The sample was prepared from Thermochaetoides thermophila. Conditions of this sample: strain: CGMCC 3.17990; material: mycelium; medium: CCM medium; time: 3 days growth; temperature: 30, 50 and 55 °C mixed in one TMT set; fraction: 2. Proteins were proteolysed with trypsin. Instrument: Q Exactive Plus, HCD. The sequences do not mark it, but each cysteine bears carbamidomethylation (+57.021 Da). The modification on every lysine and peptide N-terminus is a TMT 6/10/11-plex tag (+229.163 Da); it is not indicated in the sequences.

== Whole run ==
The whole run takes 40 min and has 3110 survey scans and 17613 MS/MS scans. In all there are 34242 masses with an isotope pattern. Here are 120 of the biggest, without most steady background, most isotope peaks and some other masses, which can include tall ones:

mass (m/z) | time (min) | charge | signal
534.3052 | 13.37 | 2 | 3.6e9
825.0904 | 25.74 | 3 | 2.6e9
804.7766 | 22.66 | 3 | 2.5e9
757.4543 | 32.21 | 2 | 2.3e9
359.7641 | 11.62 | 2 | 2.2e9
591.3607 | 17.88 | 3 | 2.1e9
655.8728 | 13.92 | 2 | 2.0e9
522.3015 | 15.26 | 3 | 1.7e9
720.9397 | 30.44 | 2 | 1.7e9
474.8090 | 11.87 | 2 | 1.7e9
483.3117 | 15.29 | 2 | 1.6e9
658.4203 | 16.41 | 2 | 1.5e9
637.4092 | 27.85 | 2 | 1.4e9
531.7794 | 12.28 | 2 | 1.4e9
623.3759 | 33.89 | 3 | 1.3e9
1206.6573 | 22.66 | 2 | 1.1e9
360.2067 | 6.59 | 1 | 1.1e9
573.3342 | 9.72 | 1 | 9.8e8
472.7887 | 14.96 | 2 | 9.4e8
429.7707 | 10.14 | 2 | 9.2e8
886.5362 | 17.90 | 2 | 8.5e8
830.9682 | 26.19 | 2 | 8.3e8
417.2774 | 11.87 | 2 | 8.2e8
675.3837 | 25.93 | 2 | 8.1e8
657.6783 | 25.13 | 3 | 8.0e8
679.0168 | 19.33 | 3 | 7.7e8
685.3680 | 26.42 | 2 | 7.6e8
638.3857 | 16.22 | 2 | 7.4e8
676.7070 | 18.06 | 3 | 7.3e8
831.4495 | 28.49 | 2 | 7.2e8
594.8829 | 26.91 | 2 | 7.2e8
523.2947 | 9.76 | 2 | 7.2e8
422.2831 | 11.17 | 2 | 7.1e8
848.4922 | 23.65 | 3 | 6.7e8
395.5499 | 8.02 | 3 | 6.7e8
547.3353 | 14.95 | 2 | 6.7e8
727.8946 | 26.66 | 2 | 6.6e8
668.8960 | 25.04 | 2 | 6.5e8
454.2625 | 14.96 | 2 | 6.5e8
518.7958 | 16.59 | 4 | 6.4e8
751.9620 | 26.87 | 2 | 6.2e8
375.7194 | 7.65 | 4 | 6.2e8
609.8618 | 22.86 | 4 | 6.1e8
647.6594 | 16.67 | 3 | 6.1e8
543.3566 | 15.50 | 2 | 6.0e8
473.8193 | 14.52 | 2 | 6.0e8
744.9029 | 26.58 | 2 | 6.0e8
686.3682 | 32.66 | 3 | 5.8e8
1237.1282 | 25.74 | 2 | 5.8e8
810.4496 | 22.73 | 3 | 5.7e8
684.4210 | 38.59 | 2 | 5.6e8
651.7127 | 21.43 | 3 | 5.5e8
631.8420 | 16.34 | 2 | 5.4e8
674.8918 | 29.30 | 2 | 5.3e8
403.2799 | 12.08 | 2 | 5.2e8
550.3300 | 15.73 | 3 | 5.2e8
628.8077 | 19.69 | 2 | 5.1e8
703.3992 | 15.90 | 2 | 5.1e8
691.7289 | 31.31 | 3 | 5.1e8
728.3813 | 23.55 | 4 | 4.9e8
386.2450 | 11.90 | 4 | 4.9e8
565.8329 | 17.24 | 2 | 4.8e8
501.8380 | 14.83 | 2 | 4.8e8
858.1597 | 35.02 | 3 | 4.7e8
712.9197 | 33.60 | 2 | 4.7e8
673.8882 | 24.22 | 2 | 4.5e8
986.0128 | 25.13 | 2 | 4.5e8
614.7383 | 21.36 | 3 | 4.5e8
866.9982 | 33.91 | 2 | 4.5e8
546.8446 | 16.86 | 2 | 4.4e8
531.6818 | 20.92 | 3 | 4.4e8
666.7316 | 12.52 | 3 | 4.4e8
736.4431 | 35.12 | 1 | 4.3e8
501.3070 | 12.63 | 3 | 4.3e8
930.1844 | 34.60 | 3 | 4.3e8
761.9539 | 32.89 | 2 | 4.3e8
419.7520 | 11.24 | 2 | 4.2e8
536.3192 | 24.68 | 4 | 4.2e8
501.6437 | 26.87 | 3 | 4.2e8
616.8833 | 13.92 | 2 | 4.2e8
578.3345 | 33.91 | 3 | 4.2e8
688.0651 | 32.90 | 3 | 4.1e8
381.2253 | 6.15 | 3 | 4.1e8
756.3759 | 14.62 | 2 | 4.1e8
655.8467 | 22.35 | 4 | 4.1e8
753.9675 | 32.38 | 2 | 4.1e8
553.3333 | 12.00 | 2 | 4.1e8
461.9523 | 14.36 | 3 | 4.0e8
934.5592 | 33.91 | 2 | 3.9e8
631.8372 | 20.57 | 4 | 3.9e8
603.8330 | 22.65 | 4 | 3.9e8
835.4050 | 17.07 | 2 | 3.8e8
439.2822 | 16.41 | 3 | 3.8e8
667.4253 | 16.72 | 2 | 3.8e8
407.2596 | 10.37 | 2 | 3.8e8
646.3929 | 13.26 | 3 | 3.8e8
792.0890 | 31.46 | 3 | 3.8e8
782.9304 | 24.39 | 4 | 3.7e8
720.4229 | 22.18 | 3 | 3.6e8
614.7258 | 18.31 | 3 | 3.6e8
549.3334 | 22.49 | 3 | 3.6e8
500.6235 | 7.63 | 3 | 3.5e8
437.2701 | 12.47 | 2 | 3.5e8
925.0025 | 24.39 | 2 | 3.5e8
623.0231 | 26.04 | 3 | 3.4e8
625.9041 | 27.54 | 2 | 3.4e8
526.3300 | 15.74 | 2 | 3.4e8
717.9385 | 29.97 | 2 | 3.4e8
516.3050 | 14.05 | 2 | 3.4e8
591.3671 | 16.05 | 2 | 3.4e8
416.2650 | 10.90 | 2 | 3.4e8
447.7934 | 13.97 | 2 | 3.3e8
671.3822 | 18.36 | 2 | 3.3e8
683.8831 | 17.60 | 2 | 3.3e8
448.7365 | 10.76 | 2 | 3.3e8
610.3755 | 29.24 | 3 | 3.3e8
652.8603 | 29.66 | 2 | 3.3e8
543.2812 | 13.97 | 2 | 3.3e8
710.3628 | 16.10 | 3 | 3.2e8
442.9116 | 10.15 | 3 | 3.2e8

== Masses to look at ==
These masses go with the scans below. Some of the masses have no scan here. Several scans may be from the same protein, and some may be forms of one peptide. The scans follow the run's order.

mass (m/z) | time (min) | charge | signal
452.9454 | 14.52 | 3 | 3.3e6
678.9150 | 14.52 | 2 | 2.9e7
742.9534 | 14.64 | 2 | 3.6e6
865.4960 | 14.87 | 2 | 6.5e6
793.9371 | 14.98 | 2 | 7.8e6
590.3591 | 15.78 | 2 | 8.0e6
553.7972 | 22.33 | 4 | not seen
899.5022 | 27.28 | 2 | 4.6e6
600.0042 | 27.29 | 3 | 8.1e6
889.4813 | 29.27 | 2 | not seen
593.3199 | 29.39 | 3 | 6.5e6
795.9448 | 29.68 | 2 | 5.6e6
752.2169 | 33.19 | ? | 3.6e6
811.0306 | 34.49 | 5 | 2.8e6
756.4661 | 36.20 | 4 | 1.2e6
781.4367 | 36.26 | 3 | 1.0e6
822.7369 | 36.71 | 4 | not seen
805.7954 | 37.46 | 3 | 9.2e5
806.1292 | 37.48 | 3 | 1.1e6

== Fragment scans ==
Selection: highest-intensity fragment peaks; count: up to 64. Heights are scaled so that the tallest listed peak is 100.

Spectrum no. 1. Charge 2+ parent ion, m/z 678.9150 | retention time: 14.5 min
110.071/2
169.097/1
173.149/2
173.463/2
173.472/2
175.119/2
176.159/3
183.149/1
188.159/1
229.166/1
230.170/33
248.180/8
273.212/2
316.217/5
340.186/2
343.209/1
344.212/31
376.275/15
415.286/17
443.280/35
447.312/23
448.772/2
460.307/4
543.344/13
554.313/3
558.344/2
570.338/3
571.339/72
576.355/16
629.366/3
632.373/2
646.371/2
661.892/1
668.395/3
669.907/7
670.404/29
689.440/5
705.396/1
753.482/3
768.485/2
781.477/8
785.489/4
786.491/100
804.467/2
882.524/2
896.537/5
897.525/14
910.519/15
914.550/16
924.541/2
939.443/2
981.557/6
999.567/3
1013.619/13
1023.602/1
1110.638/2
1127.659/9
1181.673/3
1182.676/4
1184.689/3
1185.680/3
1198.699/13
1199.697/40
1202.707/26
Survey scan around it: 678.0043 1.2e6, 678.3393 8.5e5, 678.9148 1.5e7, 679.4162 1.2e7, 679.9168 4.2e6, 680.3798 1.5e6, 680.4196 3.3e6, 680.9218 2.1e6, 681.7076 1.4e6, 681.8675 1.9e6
Leading candidate: NVQPIEAK (near certain)
Source protein: NOT2/NOT3/NOT5 C-terminal domain-containing protein (CTHT_0033050, G0S5I2, Chaetomium thermophilum)
Peak labels:
110.071/2 n/a
169.097/1 n/a
173.149/2 n/a
173.463/2 n/a
173.472/2 n/a
175.119/2 n/a
176.159/3 n/a
183.149/1 n/a
188.159/1 n/a
229.166/1 n/a
230.170/33 tag ion
248.180/8 n/a
273.212/2 n/a
316.217/5 a1
340.186/2 int(PIE)
343.209/1 n/a
344.212/31 b1
376.275/15 y1
415.286/17 a2
443.280/35 b2
447.312/23 y2
448.772/2 y6-H2O++
460.307/4 n/a
543.344/13 a3
554.313/3 b3-NH3
558.344/2 y3-H2O
570.338/3 n/a
571.339/72 b3
576.355/16 y3
629.366/3 n/a
632.373/2 n/a
646.371/2 n/a
661.892/1 n/a
668.395/3 b4
669.907/7 precursor-H2O++
670.404/29 precursor-NH3++
689.440/5 y4
705.396/1 n/a
753.482/3 a5
768.485/2 y5-H2O
781.477/8 b5
785.489/4 n/a
786.491/100 y5
804.467/2 n/a
882.524/2 a6
896.537/5 y6-H2O
897.525/14 y6-NH3
910.519/15 b6
914.550/16 y6
924.541/2 n/a
939.443/2 n/a
981.557/6 b7
999.567/3 n/a
1013.619/13 y7
1023.602/1 n/a
1110.638/2 n/a
1127.659/9 n/a
1181.673/3 n/a
1182.676/4 n/a
1184.689/3 n/a
1185.680/3 n/a
1198.699/13 n/a
1199.697/40 n/a
1202.707/26 n/a

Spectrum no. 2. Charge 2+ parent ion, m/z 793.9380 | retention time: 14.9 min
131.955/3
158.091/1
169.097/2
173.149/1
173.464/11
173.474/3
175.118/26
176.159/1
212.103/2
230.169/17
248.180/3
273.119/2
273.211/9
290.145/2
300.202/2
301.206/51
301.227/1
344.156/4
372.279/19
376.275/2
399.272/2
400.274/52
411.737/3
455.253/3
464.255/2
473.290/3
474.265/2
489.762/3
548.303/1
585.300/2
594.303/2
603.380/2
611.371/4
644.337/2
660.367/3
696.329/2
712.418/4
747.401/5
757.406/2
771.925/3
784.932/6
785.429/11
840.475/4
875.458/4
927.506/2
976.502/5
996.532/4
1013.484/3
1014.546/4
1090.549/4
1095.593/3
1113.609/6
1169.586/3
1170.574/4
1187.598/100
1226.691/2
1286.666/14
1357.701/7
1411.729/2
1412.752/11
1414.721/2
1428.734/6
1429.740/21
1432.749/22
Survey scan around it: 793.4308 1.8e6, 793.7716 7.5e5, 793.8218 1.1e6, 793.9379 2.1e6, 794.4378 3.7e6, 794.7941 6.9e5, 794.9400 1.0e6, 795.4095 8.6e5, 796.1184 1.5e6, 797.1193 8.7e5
Leading candidate: AVPNTQSSVLADR (near certain)
Source protein: Magnesium-dependent phosphatase-like protein (CTHT_0037470, G0S7Y7, Chaetomium thermophilum)
Peak labels:
131.955/3 n/a
158.091/1 y1-NH3
169.097/2 n/a
173.149/1 n/a
173.464/11 n/a
173.474/3 n/a
175.118/26 y1
176.159/1 n/a
212.103/2 int(PN)
230.169/17 tag ion
248.180/3 n/a
273.119/2 y2-NH3
273.211/9 a1
290.145/2 y2
300.202/2 n/a
301.206/51 b1
301.227/1 n/a
344.156/4 y3-NH3
372.279/19 a2
376.275/2 n/a
399.272/2 n/a
400.274/52 b2
411.737/3 n/a
455.253/3 n/a
464.255/2 n/a
473.290/3 n/a
474.265/2 y4
489.762/3 n/a
548.303/1 n/a
585.300/2 y11-H2O++
594.303/2 y11++
603.380/2 n/a
611.371/4 b4
644.337/2 n/a
660.367/3 y6
696.329/2 n/a
712.418/4 b5
747.401/5 y7
757.406/2 n/a
771.925/3 n/a
784.932/6 precursor-H2O++
785.429/11 precursor-NH3++
840.475/4 b6
875.458/4 y8
927.506/2 b7
976.502/5 y9
996.532/4 b8-H2O
1013.484/3 n/a
1014.546/4 b8
1090.549/4 y10
1095.593/3 b9-H2O
1113.609/6 b9
1169.586/3 y11-H2O
1170.574/4 y11-NH3
1187.598/100 y11
1226.691/2 b10
1286.666/14 y12
1357.701/7 n/a
1411.729/2 n/a
1412.752/11 b12
1414.721/2 n/a
1428.734/6 n/a
1429.740/21 n/a
1432.749/22 n/a

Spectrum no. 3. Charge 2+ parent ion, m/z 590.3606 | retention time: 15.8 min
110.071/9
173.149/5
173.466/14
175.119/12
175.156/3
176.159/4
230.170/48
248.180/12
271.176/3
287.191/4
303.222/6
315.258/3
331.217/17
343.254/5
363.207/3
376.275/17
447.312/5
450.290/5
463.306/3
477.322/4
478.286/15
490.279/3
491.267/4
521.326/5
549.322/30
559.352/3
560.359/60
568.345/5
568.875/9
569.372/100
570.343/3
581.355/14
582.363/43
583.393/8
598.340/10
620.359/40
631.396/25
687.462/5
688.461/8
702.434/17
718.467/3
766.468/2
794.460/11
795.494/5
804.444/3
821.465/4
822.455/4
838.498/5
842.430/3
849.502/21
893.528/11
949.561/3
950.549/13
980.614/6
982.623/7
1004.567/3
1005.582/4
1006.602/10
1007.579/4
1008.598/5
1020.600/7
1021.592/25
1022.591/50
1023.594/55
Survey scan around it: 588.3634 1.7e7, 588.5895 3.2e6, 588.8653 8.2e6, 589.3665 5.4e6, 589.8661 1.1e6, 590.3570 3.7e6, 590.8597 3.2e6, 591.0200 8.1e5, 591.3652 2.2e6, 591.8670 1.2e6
Leading candidate: TFAAPSK (near certain)
Source protein: Putative ras guanyl-nucleotide exchange factor (CTHT_0002130, G0RZ91, Chaetomium thermophilum)
Peak labels:
110.071/9 n/a
173.149/5 n/a
173.466/14 n/a
175.119/12 n/a
175.156/3 n/a
176.159/4 n/a
230.170/48 tag ion
248.180/12 n/a
271.176/3 n/a
287.191/4 n/a
303.222/6 a1
315.258/3 n/a
331.217/17 b1
343.254/5 n/a
363.207/3 n/a
376.275/17 y1
447.312/5 n/a
450.290/5 a2
463.306/3 y2
477.322/4 n/a
478.286/15 b2
490.279/3 n/a
491.267/4 n/a
521.326/5 a3
549.322/30 b3
559.352/3 n/a
560.359/60 y3
568.345/5 n/a
568.875/9 n/a
569.372/100 n/a
570.343/3 n/a
581.355/14 precursor-H2O++
582.363/43 n/a
583.393/8 n/a
598.340/10 n/a
620.359/40 b4
631.396/25 y4
687.462/5 n/a
688.461/8 n/a
702.434/17 y5
718.467/3 n/a
766.468/2 n/a
794.460/11 n/a
795.494/5 n/a
804.444/3 b6
821.465/4 n/a
822.455/4 n/a
838.498/5 n/a
842.430/3 n/a
849.502/21 y6
893.528/11 n/a
949.561/3 n/a
950.549/13 n/a
980.614/6 n/a
982.623/7 n/a
1004.567/3 n/a
1005.582/4 n/a
1006.602/10 n/a
1007.579/4 n/a
1008.598/5 n/a
1020.600/7 n/a
1021.592/25 n/a
1022.591/50 n/a
1023.594/55 n/a

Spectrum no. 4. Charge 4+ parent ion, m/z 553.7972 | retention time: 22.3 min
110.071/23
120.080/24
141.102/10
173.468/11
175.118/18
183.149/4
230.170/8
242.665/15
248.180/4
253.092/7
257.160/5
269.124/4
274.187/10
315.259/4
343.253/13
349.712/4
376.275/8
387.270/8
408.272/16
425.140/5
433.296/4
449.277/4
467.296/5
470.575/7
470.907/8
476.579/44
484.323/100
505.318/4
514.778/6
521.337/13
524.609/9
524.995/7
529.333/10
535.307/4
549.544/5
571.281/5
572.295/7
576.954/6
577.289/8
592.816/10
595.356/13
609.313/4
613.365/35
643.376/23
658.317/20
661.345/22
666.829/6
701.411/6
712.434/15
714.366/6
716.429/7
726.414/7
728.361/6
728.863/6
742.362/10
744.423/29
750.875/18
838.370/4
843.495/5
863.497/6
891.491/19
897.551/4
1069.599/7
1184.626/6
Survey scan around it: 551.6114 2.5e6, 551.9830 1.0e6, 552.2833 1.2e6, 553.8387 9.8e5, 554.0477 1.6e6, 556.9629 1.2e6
Leading candidate: unknown

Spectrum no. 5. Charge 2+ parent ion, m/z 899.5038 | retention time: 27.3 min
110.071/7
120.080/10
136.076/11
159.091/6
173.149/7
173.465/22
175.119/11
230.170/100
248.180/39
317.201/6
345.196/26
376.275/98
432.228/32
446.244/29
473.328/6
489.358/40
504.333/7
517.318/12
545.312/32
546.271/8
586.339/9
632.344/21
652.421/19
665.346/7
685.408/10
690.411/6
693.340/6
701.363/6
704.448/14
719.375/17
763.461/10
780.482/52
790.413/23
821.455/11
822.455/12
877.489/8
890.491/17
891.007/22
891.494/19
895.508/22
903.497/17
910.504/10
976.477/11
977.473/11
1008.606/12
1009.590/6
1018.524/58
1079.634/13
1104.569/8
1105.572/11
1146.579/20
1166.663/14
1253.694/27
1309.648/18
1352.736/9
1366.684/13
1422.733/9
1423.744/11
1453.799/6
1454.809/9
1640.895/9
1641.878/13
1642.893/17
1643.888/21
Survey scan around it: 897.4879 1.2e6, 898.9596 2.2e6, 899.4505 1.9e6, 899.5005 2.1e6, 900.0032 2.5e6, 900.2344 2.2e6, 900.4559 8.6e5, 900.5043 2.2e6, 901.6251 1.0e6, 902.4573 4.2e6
Leading candidate: DTVSSALDQYIK (near certain)
Source protein: Serine/threonine-protein kinase TOR (CTHT_0046380, G0S9M0, Chaetomium thermophilum)
Peak labels:
110.071/7 n/a
120.080/10 n/a
136.076/11 Imm-Y
159.091/6 n/a
173.149/7 n/a
173.465/22 n/a
175.119/11 n/a
230.170/100 tag ion
248.180/39 n/a
317.201/6 a1
345.196/26 b1
376.275/98 y1
432.228/32 n/a
446.244/29 b2
473.328/6 n/a
489.358/40 y2
504.333/7 n/a
517.318/12 a3
545.312/32 b3
546.271/8 n/a
586.339/9 n/a
632.344/21 b4
652.421/19 y3
665.346/7 n/a
685.408/10 n/a
690.411/6 n/a
693.340/6 n/a
701.363/6 b5-H2O
704.448/14 n/a
719.375/17 b5
763.461/10 y4-NH3
780.482/52 y4
790.413/23 b6
821.455/11 n/a
822.455/12 n/a
877.489/8 y5-H2O
890.491/17 precursor-H2O++
891.007/22 n/a
891.494/19 n/a
895.508/22 y5
903.497/17 b7
910.504/10 n/a
976.477/11 n/a
977.473/11 n/a
1008.606/12 n/a
1009.590/6 n/a
1018.524/58 b8
1079.634/13 y7
1104.569/8 n/a
1105.572/11 n/a
1146.579/20 b9
1166.663/14 y8
1253.694/27 y9
1309.648/18 b10
1352.736/9 n/a
1366.684/13 n/a
1422.733/9 b11
1423.744/11 b11 13C
1453.799/6 y11
1454.809/9 y11 13C
1640.895/9 n/a
1641.878/13 n/a
1642.893/17 n/a
1643.888/21 n/a

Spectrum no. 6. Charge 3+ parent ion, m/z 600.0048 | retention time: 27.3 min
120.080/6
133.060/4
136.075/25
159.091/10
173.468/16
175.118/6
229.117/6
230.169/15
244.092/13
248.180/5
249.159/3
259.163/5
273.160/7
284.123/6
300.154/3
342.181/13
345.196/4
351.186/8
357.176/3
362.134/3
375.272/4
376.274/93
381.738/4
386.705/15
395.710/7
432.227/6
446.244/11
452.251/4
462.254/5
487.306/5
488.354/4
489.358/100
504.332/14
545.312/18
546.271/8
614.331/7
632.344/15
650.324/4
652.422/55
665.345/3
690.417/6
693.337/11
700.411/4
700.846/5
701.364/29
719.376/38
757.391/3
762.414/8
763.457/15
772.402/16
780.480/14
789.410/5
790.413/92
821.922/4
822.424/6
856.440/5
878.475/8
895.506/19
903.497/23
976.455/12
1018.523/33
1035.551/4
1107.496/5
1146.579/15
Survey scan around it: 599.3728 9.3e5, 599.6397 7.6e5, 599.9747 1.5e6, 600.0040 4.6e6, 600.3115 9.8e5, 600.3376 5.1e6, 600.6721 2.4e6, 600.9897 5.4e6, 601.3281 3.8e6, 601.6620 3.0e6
The same neutral mass as scan 5, at another charge and at about the same time. Recurring here: scan 5's b7, b8, b9, y1, y2, y3, y4 and y5.
Leading candidate: DTVSSALDQYIK (near certain)
Source protein: Serine/threonine-protein kinase TOR (CTHT_0046380, G0S9M0, Chaetomium thermophilum)
Peak labels:
120.080/6 n/a
133.060/4 n/a
136.075/25 Imm-Y
159.091/10 n/a
173.468/16 n/a
175.118/6 n/a
229.117/6 int(LD)
230.169/15 tag ion
244.092/13 int(DQ)
248.180/5 n/a
249.159/3 n/a
259.163/5 n/a
273.160/7 n/a
284.123/6 n/a
300.154/3 int(ALD)
342.181/13 n/a
345.196/4 b1
351.186/8 n/a
357.176/3 int(LDQ)
362.134/3 n/a
375.272/4 n/a
376.274/93 y1
381.738/4 n/a
386.705/15 n/a
395.710/7 n/a
432.227/6 n/a
446.244/11 b2
452.251/4 n/a
462.254/5 n/a
487.306/5 n/a
488.354/4 n/a
489.358/100 y2
504.332/14 n/a
545.312/18 b3
546.271/8 n/a
614.331/7 b4-H2O
632.344/15 b4
650.324/4 n/a
652.422/55 y3
665.345/3 n/a
690.417/6 n/a
693.337/11 n/a
700.411/4 n/a
700.846/5 n/a
701.364/29 b5-H2O
719.376/38 b5
757.391/3 n/a
762.414/8 a6
763.457/15 y4-NH3
772.402/16 b6-H2O
780.480/14 y4
789.410/5 n/a
790.413/92 b6
821.922/4 n/a
822.424/6 n/a
856.440/5 n/a
878.475/8 y5-NH3
895.506/19 y5
903.497/23 b7
976.455/12 n/a
1018.523/33 b8
1035.551/4 n/a
1107.496/5 n/a
1146.579/15 b9

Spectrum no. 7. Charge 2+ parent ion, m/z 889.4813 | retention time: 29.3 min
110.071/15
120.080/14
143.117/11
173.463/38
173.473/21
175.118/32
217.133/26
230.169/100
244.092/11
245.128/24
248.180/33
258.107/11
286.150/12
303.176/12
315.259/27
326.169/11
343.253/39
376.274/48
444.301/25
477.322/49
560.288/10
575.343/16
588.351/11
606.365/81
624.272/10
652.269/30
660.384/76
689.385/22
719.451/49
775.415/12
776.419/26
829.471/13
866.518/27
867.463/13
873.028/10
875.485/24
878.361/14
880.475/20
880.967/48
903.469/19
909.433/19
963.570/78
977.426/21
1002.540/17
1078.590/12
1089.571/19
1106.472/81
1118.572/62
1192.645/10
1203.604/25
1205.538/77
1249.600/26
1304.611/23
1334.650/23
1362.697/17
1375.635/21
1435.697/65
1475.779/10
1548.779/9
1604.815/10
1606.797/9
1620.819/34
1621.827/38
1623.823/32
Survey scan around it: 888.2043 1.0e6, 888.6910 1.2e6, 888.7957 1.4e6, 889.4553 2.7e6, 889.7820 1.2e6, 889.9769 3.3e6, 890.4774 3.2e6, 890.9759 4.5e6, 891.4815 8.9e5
Leading candidate: ITMNSVQDMIIQR (near certain)
Source protein: Guanine nucleotide-binding protein alpha-like protein (CTHT_0062580, G0SE63, Chaetomium thermophilum)
Peak labels:
110.071/15 n/a
120.080/14 n/a
143.117/11 n/a
173.463/38 n/a
173.473/21 n/a
175.118/32 y1
217.133/26 n/a
230.169/100 tag ion
244.092/11 n/a
245.128/24 n/a
248.180/33 n/a
258.107/11 n/a
286.150/12 y2-NH3
303.176/12 y2
315.259/27 a1
326.169/11 n/a
343.253/39 b1
376.274/48 n/a
444.301/25 b2
477.322/49 n/a
560.288/10 n/a
575.343/16 b3
588.351/11 n/a
606.365/81 n/a
624.272/10 n/a
652.269/30 n/a
660.384/76 y5
689.385/22 b4
719.451/49 n/a
775.415/12 y6
776.419/26 b5
829.471/13 n/a
866.518/27 n/a
867.463/13 n/a
873.028/10 n/a
875.485/24 b6
878.361/14 n/a
880.475/20 precursor-H2O++
880.967/48 precursor-NH3++
903.469/19 y7
909.433/19 n/a
963.570/78 n/a
977.426/21 n/a
1002.540/17 y8
1078.590/12 n/a
1089.571/19 y9
1106.472/81 n/a
1118.572/62 b8
1192.645/10 n/a
1203.604/25 y10
1205.538/77 n/a
1249.600/26 b9
1304.611/23 n/a
1334.650/23 y11
1362.697/17 b10
1375.635/21 n/a
1435.697/65 y12
1475.779/10 b11
1548.779/9 n/a
1604.815/10 n/a
1606.797/9 n/a
1620.819/34 n/a
1621.827/38 n/a
1623.823/32 n/a

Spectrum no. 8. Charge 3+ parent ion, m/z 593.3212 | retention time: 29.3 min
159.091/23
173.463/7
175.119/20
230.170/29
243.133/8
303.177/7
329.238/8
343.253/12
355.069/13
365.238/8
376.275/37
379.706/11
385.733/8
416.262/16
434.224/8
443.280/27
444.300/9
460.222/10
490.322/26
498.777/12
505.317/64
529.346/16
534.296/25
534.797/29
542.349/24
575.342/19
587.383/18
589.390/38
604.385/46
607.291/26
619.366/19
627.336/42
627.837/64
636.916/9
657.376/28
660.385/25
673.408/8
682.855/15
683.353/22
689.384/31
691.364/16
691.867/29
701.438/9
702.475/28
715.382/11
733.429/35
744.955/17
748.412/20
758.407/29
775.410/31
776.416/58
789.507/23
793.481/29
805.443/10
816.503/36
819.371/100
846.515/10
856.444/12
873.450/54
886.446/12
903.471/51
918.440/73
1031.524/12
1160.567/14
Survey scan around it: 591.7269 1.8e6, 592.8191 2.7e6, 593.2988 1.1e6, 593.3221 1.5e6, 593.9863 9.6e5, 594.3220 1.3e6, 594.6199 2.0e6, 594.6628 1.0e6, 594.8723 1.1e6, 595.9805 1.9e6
The same neutral mass as scan 7, in a different charge state and at about the same time. The peaks in common include that scan's b3, b4, b5, y1, y2, y5, y6 and y7.
Leading candidate: ITMNSVQDMIIQR (near certain)
Source protein: Guanine nucleotide-binding protein alpha-like protein (CTHT_0062580, G0SE63, Chaetomium thermophilum)
Peak labels:
159.091/23 n/a
173.463/7 n/a
175.119/20 y1
230.170/29 tag ion
243.133/8 n/a
303.177/7 y2
329.238/8 n/a
343.253/12 b1
355.069/13 n/a
365.238/8 n/a
376.275/37 n/a
379.706/11 n/a
385.733/8 n/a
416.262/16 y3
434.224/8 n/a
443.280/27 n/a
444.300/9 b2
460.222/10 n/a
490.322/26 n/a
498.777/12 n/a
505.317/64 n/a
529.346/16 y4
534.296/25 n/a
534.797/29 n/a
542.349/24 n/a
575.342/19 b3
587.383/18 n/a
589.390/38 n/a
604.385/46 n/a
607.291/26 n/a
619.366/19 n/a
627.336/42 n/a
627.837/64 n/a
636.916/9 n/a
657.376/28 n/a
660.385/25 y5
673.408/8 n/a
682.855/15 n/a
683.353/22 n/a
689.384/31 b4
691.364/16 n/a
691.867/29 n/a
701.438/9 n/a
702.475/28 n/a
715.382/11 n/a
733.429/35 n/a
744.955/17 n/a
748.412/20 n/a
758.407/29 b5-H2O
775.410/31 y6
776.416/58 b5
789.507/23 n/a
793.481/29 n/a
805.443/10 n/a
816.503/36 n/a
819.371/100 n/a
846.515/10 n/a
856.444/12 n/a
873.450/54 n/a
886.446/12 y7-NH3
903.471/51 y7
918.440/73 n/a
1031.524/12 n/a
1160.567/14 n/a

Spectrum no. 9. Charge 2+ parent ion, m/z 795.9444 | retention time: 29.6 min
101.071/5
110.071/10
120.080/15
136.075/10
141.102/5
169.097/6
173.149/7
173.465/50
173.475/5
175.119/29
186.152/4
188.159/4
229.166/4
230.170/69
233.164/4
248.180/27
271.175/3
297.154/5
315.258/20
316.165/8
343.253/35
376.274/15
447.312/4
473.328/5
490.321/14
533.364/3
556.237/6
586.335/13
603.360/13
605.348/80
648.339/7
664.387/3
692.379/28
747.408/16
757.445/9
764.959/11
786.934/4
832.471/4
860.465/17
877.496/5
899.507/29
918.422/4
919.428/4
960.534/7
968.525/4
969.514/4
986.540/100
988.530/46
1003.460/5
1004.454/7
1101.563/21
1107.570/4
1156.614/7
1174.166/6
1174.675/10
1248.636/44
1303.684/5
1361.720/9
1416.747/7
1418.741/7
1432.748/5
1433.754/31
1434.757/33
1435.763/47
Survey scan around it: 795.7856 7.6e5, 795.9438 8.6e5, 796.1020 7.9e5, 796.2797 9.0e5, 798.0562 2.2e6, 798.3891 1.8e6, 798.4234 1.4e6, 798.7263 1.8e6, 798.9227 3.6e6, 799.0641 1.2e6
Leading candidate: LFDSPAQPAFLR (near certain)
Source protein: Serine/threonine-protein kinase TOR (CTHT_0046380, G0S9M0, Chaetomium thermophilum)
Peak labels:
101.071/5 Imm-Q
110.071/10 n/a
120.080/15 Imm-F
136.075/10 n/a
141.102/5 int(PA-CO)
169.097/6 int(PA)
173.149/7 n/a
173.465/50 n/a
173.475/5 n/a
175.119/29 y1
186.152/4 n/a
188.159/4 n/a
229.166/4 n/a
230.170/69 tag ion
233.164/4 n/a
248.180/27 n/a
271.175/3 y2-NH3
297.154/5 int(PAQ)
315.258/20 a1
316.165/8 int(PAF)
343.253/35 b1
376.274/15 n/a
447.312/4 n/a
473.328/5 n/a
490.321/14 b2
533.364/3 n/a
556.237/6 n/a
586.335/13 y5-NH3
603.360/13 y5
605.348/80 b3
648.339/7 n/a
664.387/3 a4
692.379/28 b4
747.408/16 n/a
757.445/9 n/a
764.959/11 n/a
786.934/4 precursor-H2O++
832.471/4 a6
860.465/17 b6
877.496/5 n/a
899.507/29 y8
918.422/4 n/a
919.428/4 n/a
960.534/7 a7
968.525/4 y9-H2O
969.514/4 y9-NH3
986.540/100 y9
988.530/46 b7
1003.460/5 n/a
1004.454/7 n/a
1101.563/21 y10
1107.570/4 n/a
1156.614/7 b9
1174.166/6 n/a
1174.675/10 n/a
1248.636/44 y11
1303.684/5 b10
1361.720/9 n/a
1416.747/7 n/a
1418.741/7 n/a
1432.748/5 n/a
1433.754/31 n/a
1434.757/33 n/a
1435.763/47 n/a

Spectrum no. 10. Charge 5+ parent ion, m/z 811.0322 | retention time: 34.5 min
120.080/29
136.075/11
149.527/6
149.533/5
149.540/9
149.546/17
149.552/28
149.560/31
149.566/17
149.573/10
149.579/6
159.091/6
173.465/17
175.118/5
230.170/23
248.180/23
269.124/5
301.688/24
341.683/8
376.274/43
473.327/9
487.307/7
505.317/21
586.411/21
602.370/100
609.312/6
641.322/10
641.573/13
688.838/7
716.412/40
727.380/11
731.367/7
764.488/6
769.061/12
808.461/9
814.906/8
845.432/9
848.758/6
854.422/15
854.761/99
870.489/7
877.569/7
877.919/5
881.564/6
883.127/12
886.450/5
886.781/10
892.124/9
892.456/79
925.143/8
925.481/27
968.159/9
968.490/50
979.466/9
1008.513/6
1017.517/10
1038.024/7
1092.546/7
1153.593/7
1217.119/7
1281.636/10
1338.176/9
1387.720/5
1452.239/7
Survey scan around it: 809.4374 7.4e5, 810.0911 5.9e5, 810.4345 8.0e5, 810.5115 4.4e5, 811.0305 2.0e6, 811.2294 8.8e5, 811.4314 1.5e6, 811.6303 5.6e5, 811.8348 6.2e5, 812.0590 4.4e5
Leading candidate: no confident match

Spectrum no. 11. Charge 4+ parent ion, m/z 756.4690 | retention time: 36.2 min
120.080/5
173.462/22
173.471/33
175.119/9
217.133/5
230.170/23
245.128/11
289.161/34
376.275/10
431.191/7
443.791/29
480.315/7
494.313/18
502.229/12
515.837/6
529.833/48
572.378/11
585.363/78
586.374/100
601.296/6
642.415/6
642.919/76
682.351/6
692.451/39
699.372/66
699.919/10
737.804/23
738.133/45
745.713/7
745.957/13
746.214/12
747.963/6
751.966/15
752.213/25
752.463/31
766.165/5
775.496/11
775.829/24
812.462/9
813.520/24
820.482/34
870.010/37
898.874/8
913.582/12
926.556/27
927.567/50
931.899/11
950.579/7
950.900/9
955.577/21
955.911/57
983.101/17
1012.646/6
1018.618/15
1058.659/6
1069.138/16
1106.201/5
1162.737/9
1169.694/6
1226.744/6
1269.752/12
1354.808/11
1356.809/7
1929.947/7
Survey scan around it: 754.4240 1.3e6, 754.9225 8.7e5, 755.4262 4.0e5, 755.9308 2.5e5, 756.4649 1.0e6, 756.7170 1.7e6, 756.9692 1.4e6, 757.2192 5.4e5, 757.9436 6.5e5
Leading candidate: VKAETALLVELLDKIPALENR (near certain)
Source protein: Kinetochore protein Sos7 coiled-coil domain-containing protein (CTHT_0011810, G0S0Z7, Chaetomium thermophilum)
Peak labels:
120.080/5 n/a
173.462/22 n/a
173.471/33 n/a
175.119/9 y1
217.133/5 n/a
230.170/23 tag ion
245.128/11 n/a
289.161/34 y2
376.275/10 n/a
431.191/7 n/a
443.791/29 b4++
480.315/7 n/a
494.313/18 b5++
502.229/12 n/a
515.837/6 n/a
529.833/48 b6++
572.378/11 n/a
585.363/78 y8++
586.374/100 b7++
601.296/6 n/a
642.415/6 n/a
642.919/76 b8++
682.351/6 y6-NH3
692.451/39 b9++
699.372/66 y6
699.919/10 n/a
737.804/23 b14+++
738.133/45 b14+++ 13C
745.713/7 n/a
745.957/13 n/a
746.214/12 n/a
747.963/6 b10-H2O++
751.966/15 precursor-H2O++++
752.213/25 precursor-NH3++++
752.463/31 precursor-NH3++++ 13C
766.165/5 n/a
775.496/11 b15+++
775.829/24 b15+++ 13C
812.462/9 y7
813.520/24 b11++
820.482/34 y12++
870.010/37 y13++
898.874/8 y20+++
913.582/12 n/a
926.556/27 y14++
927.567/50 b13++
931.899/11 n/a
950.579/7 n/a
950.900/9 n/a
955.577/21 n/a
955.911/57 n/a
983.101/17 y15++
1012.646/6 n/a
1018.618/15 y16++
1058.659/6 b6
1069.138/16 y17++
1106.201/5 b14++
1162.737/9 b15++
1169.694/6 n/a
1226.744/6 n/a
1269.752/12 n/a
1354.808/11 n/a
1356.809/7 n/a
1929.947/7 n/a

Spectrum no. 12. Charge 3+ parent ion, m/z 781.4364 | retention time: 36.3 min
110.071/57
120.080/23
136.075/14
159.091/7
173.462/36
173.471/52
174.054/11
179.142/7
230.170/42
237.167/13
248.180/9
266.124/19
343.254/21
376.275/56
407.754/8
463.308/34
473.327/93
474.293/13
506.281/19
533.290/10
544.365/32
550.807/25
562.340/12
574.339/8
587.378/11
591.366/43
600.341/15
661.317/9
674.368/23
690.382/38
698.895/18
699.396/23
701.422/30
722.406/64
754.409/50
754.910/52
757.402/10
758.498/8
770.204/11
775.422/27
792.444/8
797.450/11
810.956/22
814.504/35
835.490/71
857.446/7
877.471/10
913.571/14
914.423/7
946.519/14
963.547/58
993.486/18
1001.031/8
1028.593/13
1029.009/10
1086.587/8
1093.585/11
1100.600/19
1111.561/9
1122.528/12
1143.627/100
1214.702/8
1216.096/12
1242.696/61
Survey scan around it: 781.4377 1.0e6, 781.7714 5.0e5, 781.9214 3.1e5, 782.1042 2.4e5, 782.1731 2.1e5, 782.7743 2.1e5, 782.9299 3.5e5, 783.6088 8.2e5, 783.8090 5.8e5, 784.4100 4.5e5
Leading candidate: IMLNLVDDVHQLMQSK (near certain)
Source protein: PCI domain-containing protein (CTHT_0005900, G0RY95, Chaetomium thermophilum)
Peak labels:
110.071/57 Imm-H
120.080/23 n/a
136.075/14 n/a
159.091/7 n/a
173.462/36 n/a
173.471/52 n/a
174.054/11 n/a
179.142/7 n/a
230.170/42 tag ion
237.167/13 n/a
248.180/9 n/a
266.124/19 int(HQ)
343.254/21 b1
376.275/56 y1
407.754/8 n/a
463.308/34 y2
473.327/93 n/a
474.293/13 b2
506.281/19 n/a
533.290/10 n/a
544.365/32 n/a
550.807/25 y7++
562.340/12 n/a
574.339/8 y3-NH3
587.378/11 b3
591.366/43 y3
600.341/15 y8++
661.317/9 n/a
674.368/23 n/a
690.382/38 b10++
698.895/18 n/a
699.396/23 n/a
701.422/30 b4
722.406/64 y4
754.409/50 b11++
754.910/52 b11++ 13C
757.402/10 n/a
758.498/8 n/a
770.204/11 n/a
775.422/27 n/a
792.444/8 n/a
797.450/11 n/a
810.956/22 b12++
814.504/35 b5
835.490/71 y5
857.446/7 n/a
877.471/10 n/a
913.571/14 b6
914.423/7 n/a
946.519/14 y6-NH3
963.547/58 y6
993.486/18 n/a
1001.031/8 n/a
1028.593/13 b7
1029.009/10 n/a
1086.587/8 n/a
1093.585/11 n/a
1100.600/19 y7
1111.561/9 n/a
1122.528/12 n/a
1143.627/100 b8
1214.702/8 a9
1216.096/12 n/a
1242.696/61 b9

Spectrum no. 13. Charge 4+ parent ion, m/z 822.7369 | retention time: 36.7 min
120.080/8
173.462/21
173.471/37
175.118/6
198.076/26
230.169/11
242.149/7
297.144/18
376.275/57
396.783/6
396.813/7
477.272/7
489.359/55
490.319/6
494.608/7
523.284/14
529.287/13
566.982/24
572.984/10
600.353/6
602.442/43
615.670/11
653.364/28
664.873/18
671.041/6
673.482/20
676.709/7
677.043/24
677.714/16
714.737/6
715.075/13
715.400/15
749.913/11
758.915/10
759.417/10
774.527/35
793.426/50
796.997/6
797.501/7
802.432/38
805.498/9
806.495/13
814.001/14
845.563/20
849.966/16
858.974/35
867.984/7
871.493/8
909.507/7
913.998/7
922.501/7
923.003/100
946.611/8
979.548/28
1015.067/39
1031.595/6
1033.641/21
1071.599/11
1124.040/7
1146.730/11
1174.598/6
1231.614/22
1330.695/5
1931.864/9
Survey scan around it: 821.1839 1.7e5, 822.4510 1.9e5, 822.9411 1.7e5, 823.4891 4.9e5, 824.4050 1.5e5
Leading candidate: KDELSPAETSSLQIAILSTATAILK (near certain)
Source protein: Nucleolar complex protein 14 (CTHT_0053180, G0SDW0, Chaetomium thermophilum)
Peak labels:
120.080/8 n/a
173.462/21 n/a
173.471/37 n/a
175.118/6 n/a
198.076/26 n/a
230.169/11 tag ion
242.149/7 int(LQ)
297.144/18 n/a
376.275/57 y1
396.783/6 n/a
396.813/7 n/a
477.272/7 n/a
489.359/55 y2
490.319/6 n/a
494.608/7 n/a
523.284/14 n/a
529.287/13 n/a
566.982/24 n/a
572.984/10 n/a
600.353/6 b7++
602.442/43 y3
615.670/11 n/a
653.364/28 n/a
664.873/18 b8++
671.041/6 n/a
673.482/20 y4
676.709/7 n/a
677.043/24 n/a
677.714/16 n/a
714.737/6 n/a
715.075/13 n/a
715.400/15 b9++
749.913/11 b10-H2O++
758.915/10 b10++
759.417/10 b10++ 13C
774.527/35 y5
793.426/50 b11-H2O++
796.997/6 n/a
797.501/7 n/a
802.432/38 b11++
805.498/9 n/a
806.495/13 n/a
814.001/14 n/a
845.563/20 y6
849.966/16 b12-H2O++
858.974/35 b12++
867.984/7 n/a
871.493/8 n/a
909.507/7 n/a
913.998/7 b13-H2O++
922.501/7 n/a
923.003/100 b13++
946.611/8 y7
979.548/28 b14++
1015.067/39 b15++
1031.595/6 n/a
1033.641/21 y8
1071.599/11 b16++
1124.040/7 n/a
1146.730/11 y9
1174.598/6 n/a
1231.614/22 n/a
1330.695/5 n/a
1931.864/9 n/a

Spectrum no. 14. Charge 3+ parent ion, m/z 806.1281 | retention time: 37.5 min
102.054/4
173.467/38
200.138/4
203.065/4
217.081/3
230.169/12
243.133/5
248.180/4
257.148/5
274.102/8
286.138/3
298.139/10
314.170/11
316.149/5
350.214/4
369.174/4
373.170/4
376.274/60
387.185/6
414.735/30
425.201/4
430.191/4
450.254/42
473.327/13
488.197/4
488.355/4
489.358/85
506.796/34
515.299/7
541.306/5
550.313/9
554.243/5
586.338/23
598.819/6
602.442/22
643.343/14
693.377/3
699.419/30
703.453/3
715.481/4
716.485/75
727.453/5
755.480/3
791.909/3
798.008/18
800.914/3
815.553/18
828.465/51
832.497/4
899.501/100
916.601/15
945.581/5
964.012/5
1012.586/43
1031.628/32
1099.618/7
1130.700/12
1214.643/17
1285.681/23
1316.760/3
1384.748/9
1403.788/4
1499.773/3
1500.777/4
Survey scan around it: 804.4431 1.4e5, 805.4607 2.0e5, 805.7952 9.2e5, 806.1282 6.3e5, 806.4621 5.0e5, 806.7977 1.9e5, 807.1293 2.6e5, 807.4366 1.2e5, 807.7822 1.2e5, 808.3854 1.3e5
Leading candidate: DGLALEAISDAVDTVNILK as its M+1 isotope (near certain)
Source protein: Inositol oxygenase (CTHT_0050540, G0SD25, Chaetomium thermophilum)
Peak labels:
102.054/4 Imm-E
173.467/38 n/a
200.138/4 n/a
203.065/4 int(SD)
217.081/3 int(DT)
230.169/12 tag ion
243.133/5 int(LE)
248.180/4 n/a
257.148/5 n/a
274.102/8 int(SDA)
286.138/3 int(DAV)
298.139/10 int(ISD-H2O)
314.170/11 int(ALE)
316.149/5 int(ISD)
350.214/4 n/a
369.174/4 n/a
373.170/4 int(SDAV)
376.274/60 y1
387.185/6 int(AISD)
414.735/30 n/a
425.201/4 n/a
430.191/4 int(DTVN)
450.254/42 n/a
473.327/13 n/a
488.197/4 n/a
488.355/4 n/a
489.358/85 y2
506.796/34 n/a
515.299/7 b3
541.306/5 n/a
550.313/9 n/a
554.243/5 n/a
586.338/23 b4
598.819/6 n/a
602.442/22 y3
643.343/14 n/a
693.377/3 n/a
699.419/30 b5
703.453/3 n/a
715.481/4 n/a
716.485/75 y4
727.453/5 n/a
755.480/3 n/a
791.909/3 n/a
798.008/18 n/a
800.914/3 n/a
815.553/18 y5
828.465/51 b6
832.497/4 n/a
899.501/100 b7
916.601/15 y6
945.581/5 n/a
964.012/5 n/a
1012.586/43 b8
1031.628/32 y7
1099.618/7 b9
1130.700/12 y8
1214.643/17 b10
1285.681/23 b11
1316.760/3 y10
1384.748/9 b12
1403.788/4 y11
1499.773/3 b13
1500.777/4 b13 13C

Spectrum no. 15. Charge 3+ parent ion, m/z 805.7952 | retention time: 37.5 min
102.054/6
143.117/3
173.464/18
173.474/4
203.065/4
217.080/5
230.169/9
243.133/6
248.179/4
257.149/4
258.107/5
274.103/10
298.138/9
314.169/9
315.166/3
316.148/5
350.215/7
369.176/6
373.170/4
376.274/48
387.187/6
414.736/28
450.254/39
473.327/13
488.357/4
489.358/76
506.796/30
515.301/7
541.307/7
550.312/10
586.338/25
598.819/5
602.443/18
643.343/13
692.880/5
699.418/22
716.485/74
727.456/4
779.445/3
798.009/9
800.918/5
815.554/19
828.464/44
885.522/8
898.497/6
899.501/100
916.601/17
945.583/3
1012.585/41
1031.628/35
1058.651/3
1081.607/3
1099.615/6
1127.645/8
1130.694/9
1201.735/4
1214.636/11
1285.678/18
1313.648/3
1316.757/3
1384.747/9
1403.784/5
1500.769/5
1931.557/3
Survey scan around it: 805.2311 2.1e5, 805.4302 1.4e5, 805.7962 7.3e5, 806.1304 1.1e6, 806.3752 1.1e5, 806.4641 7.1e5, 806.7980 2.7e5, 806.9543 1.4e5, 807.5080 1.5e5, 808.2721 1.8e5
Leading candidate: DGLALEAISDAVDTVNILK (near certain)
Source protein: Inositol oxygenase (CTHT_0050540, G0SD25, Chaetomium thermophilum)
Peak labels:
102.054/6 Imm-E
143.117/3 n/a
173.464/18 n/a
173.474/4 n/a
203.065/4 int(SD)
217.080/5 int(DT)
230.169/9 tag ion
243.133/6 int(LE)
248.179/4 n/a
257.149/4 n/a
258.107/5 n/a
274.103/10 int(SDA)
298.138/9 int(ISD-H2O)
314.169/9 int(ALE)
315.166/3 int(TVN)
316.148/5 int(ISD)
350.215/7 n/a
369.176/6 n/a
373.170/4 int(SDAV)
376.274/48 y1
387.187/6 int(AISD)
414.736/28 n/a
450.254/39 n/a
473.327/13 n/a
488.357/4 n/a
489.358/76 y2
506.796/30 n/a
515.301/7 b3
541.307/7 n/a
550.312/10 n/a
586.338/25 b4
598.819/5 n/a
602.443/18 y3
643.343/13 n/a
692.880/5 n/a
699.418/22 b5
716.485/74 y4
727.456/4 n/a
779.445/3 n/a
798.009/9 n/a
800.918/5 n/a
815.554/19 y5
828.464/44 b6
885.522/8 n/a
898.497/6 n/a
899.501/100 b7
916.601/17 y6
945.583/3 n/a
1012.585/41 b8
1031.628/35 y7
1058.651/3 n/a
1081.607/3 b9-H2O
1099.615/6 b9
1127.645/8 n/a
1130.694/9 y8
1201.735/4 y9
1214.636/11 b10
1285.678/18 b11
1313.648/3 n/a
1316.757/3 y10
1384.747/9 b12
1403.784/5 y11
1500.769/5 n/a
1931.557/3 n/a

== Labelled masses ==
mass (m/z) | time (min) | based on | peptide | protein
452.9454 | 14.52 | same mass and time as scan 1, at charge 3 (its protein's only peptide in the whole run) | NVQPIEAK | NOT2/NOT3/NOT5 C-terminal domain-containing protein (G0S5I2) (rests on one peptide)
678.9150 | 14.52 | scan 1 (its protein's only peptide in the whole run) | NVQPIEAK | NOT2/NOT3/NOT5 C-terminal domain-containing protein (G0S5I2) (rests on one peptide)
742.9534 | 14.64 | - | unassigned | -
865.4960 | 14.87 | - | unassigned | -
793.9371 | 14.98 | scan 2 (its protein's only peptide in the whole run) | AVPNTQSSVLADR | Magnesium-dependent phosphatase-like protein (G0S7Y7) (rests on one peptide)
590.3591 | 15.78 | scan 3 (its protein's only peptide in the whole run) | TFAAPSK | Putative ras guanyl-nucleotide exchange factor (G0RZ91) (rests on one peptide)
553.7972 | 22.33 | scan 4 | unassigned | -
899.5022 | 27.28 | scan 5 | DTVSSALDQYIK | Serine/threonine-protein kinase TOR (G0S9M0)
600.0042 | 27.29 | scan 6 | DTVSSALDQYIK | Serine/threonine-protein kinase TOR (G0S9M0)
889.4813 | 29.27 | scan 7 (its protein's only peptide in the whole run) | ITMNSVQDMIIQR | Guanine nucleotide-binding protein alpha-like protein (G0SE63) (rests on one peptide)
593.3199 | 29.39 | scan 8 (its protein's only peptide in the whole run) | ITMNSVQDMIIQR | Guanine nucleotide-binding protein alpha-like protein (G0SE63) (rests on one peptide)
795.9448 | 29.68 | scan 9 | LFDSPAQPAFLR | Serine/threonine-protein kinase TOR (G0S9M0)
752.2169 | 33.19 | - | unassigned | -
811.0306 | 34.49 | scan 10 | unassigned | -
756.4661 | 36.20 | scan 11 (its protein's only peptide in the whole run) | VKAETALLVELLDKIPALENR | Kinetochore protein Sos7 coiled-coil domain-containing protein (G0S0Z7) (rests on one peptide)
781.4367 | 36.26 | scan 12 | IMLNLVDDVHQLMQSK | PCI domain-containing protein (G0RY95)
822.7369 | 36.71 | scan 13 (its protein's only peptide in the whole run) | KDELSPAETSSLQIAILSTATAILK | Nucleolar complex protein 14 (G0SDW0) (rests on one peptide)
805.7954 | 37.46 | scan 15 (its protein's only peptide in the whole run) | DGLALEAISDAVDTVNILK | Inositol oxygenase (G0SD25) (rests on one peptide)
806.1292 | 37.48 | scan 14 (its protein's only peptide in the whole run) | DGLALEAISDAVDTVNILK as its M+1 isotope | Inositol oxygenase (G0SD25) (rests on one peptide)

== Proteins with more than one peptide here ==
- Scans 5, 6 and 9: 2 peptides of Serine/threonine-protein kinase TOR (CTHT_0046380, G0S9M0, Chaetomium thermophilum). These scans cover residues 7-18 and 996-1007 of its 2440 residues.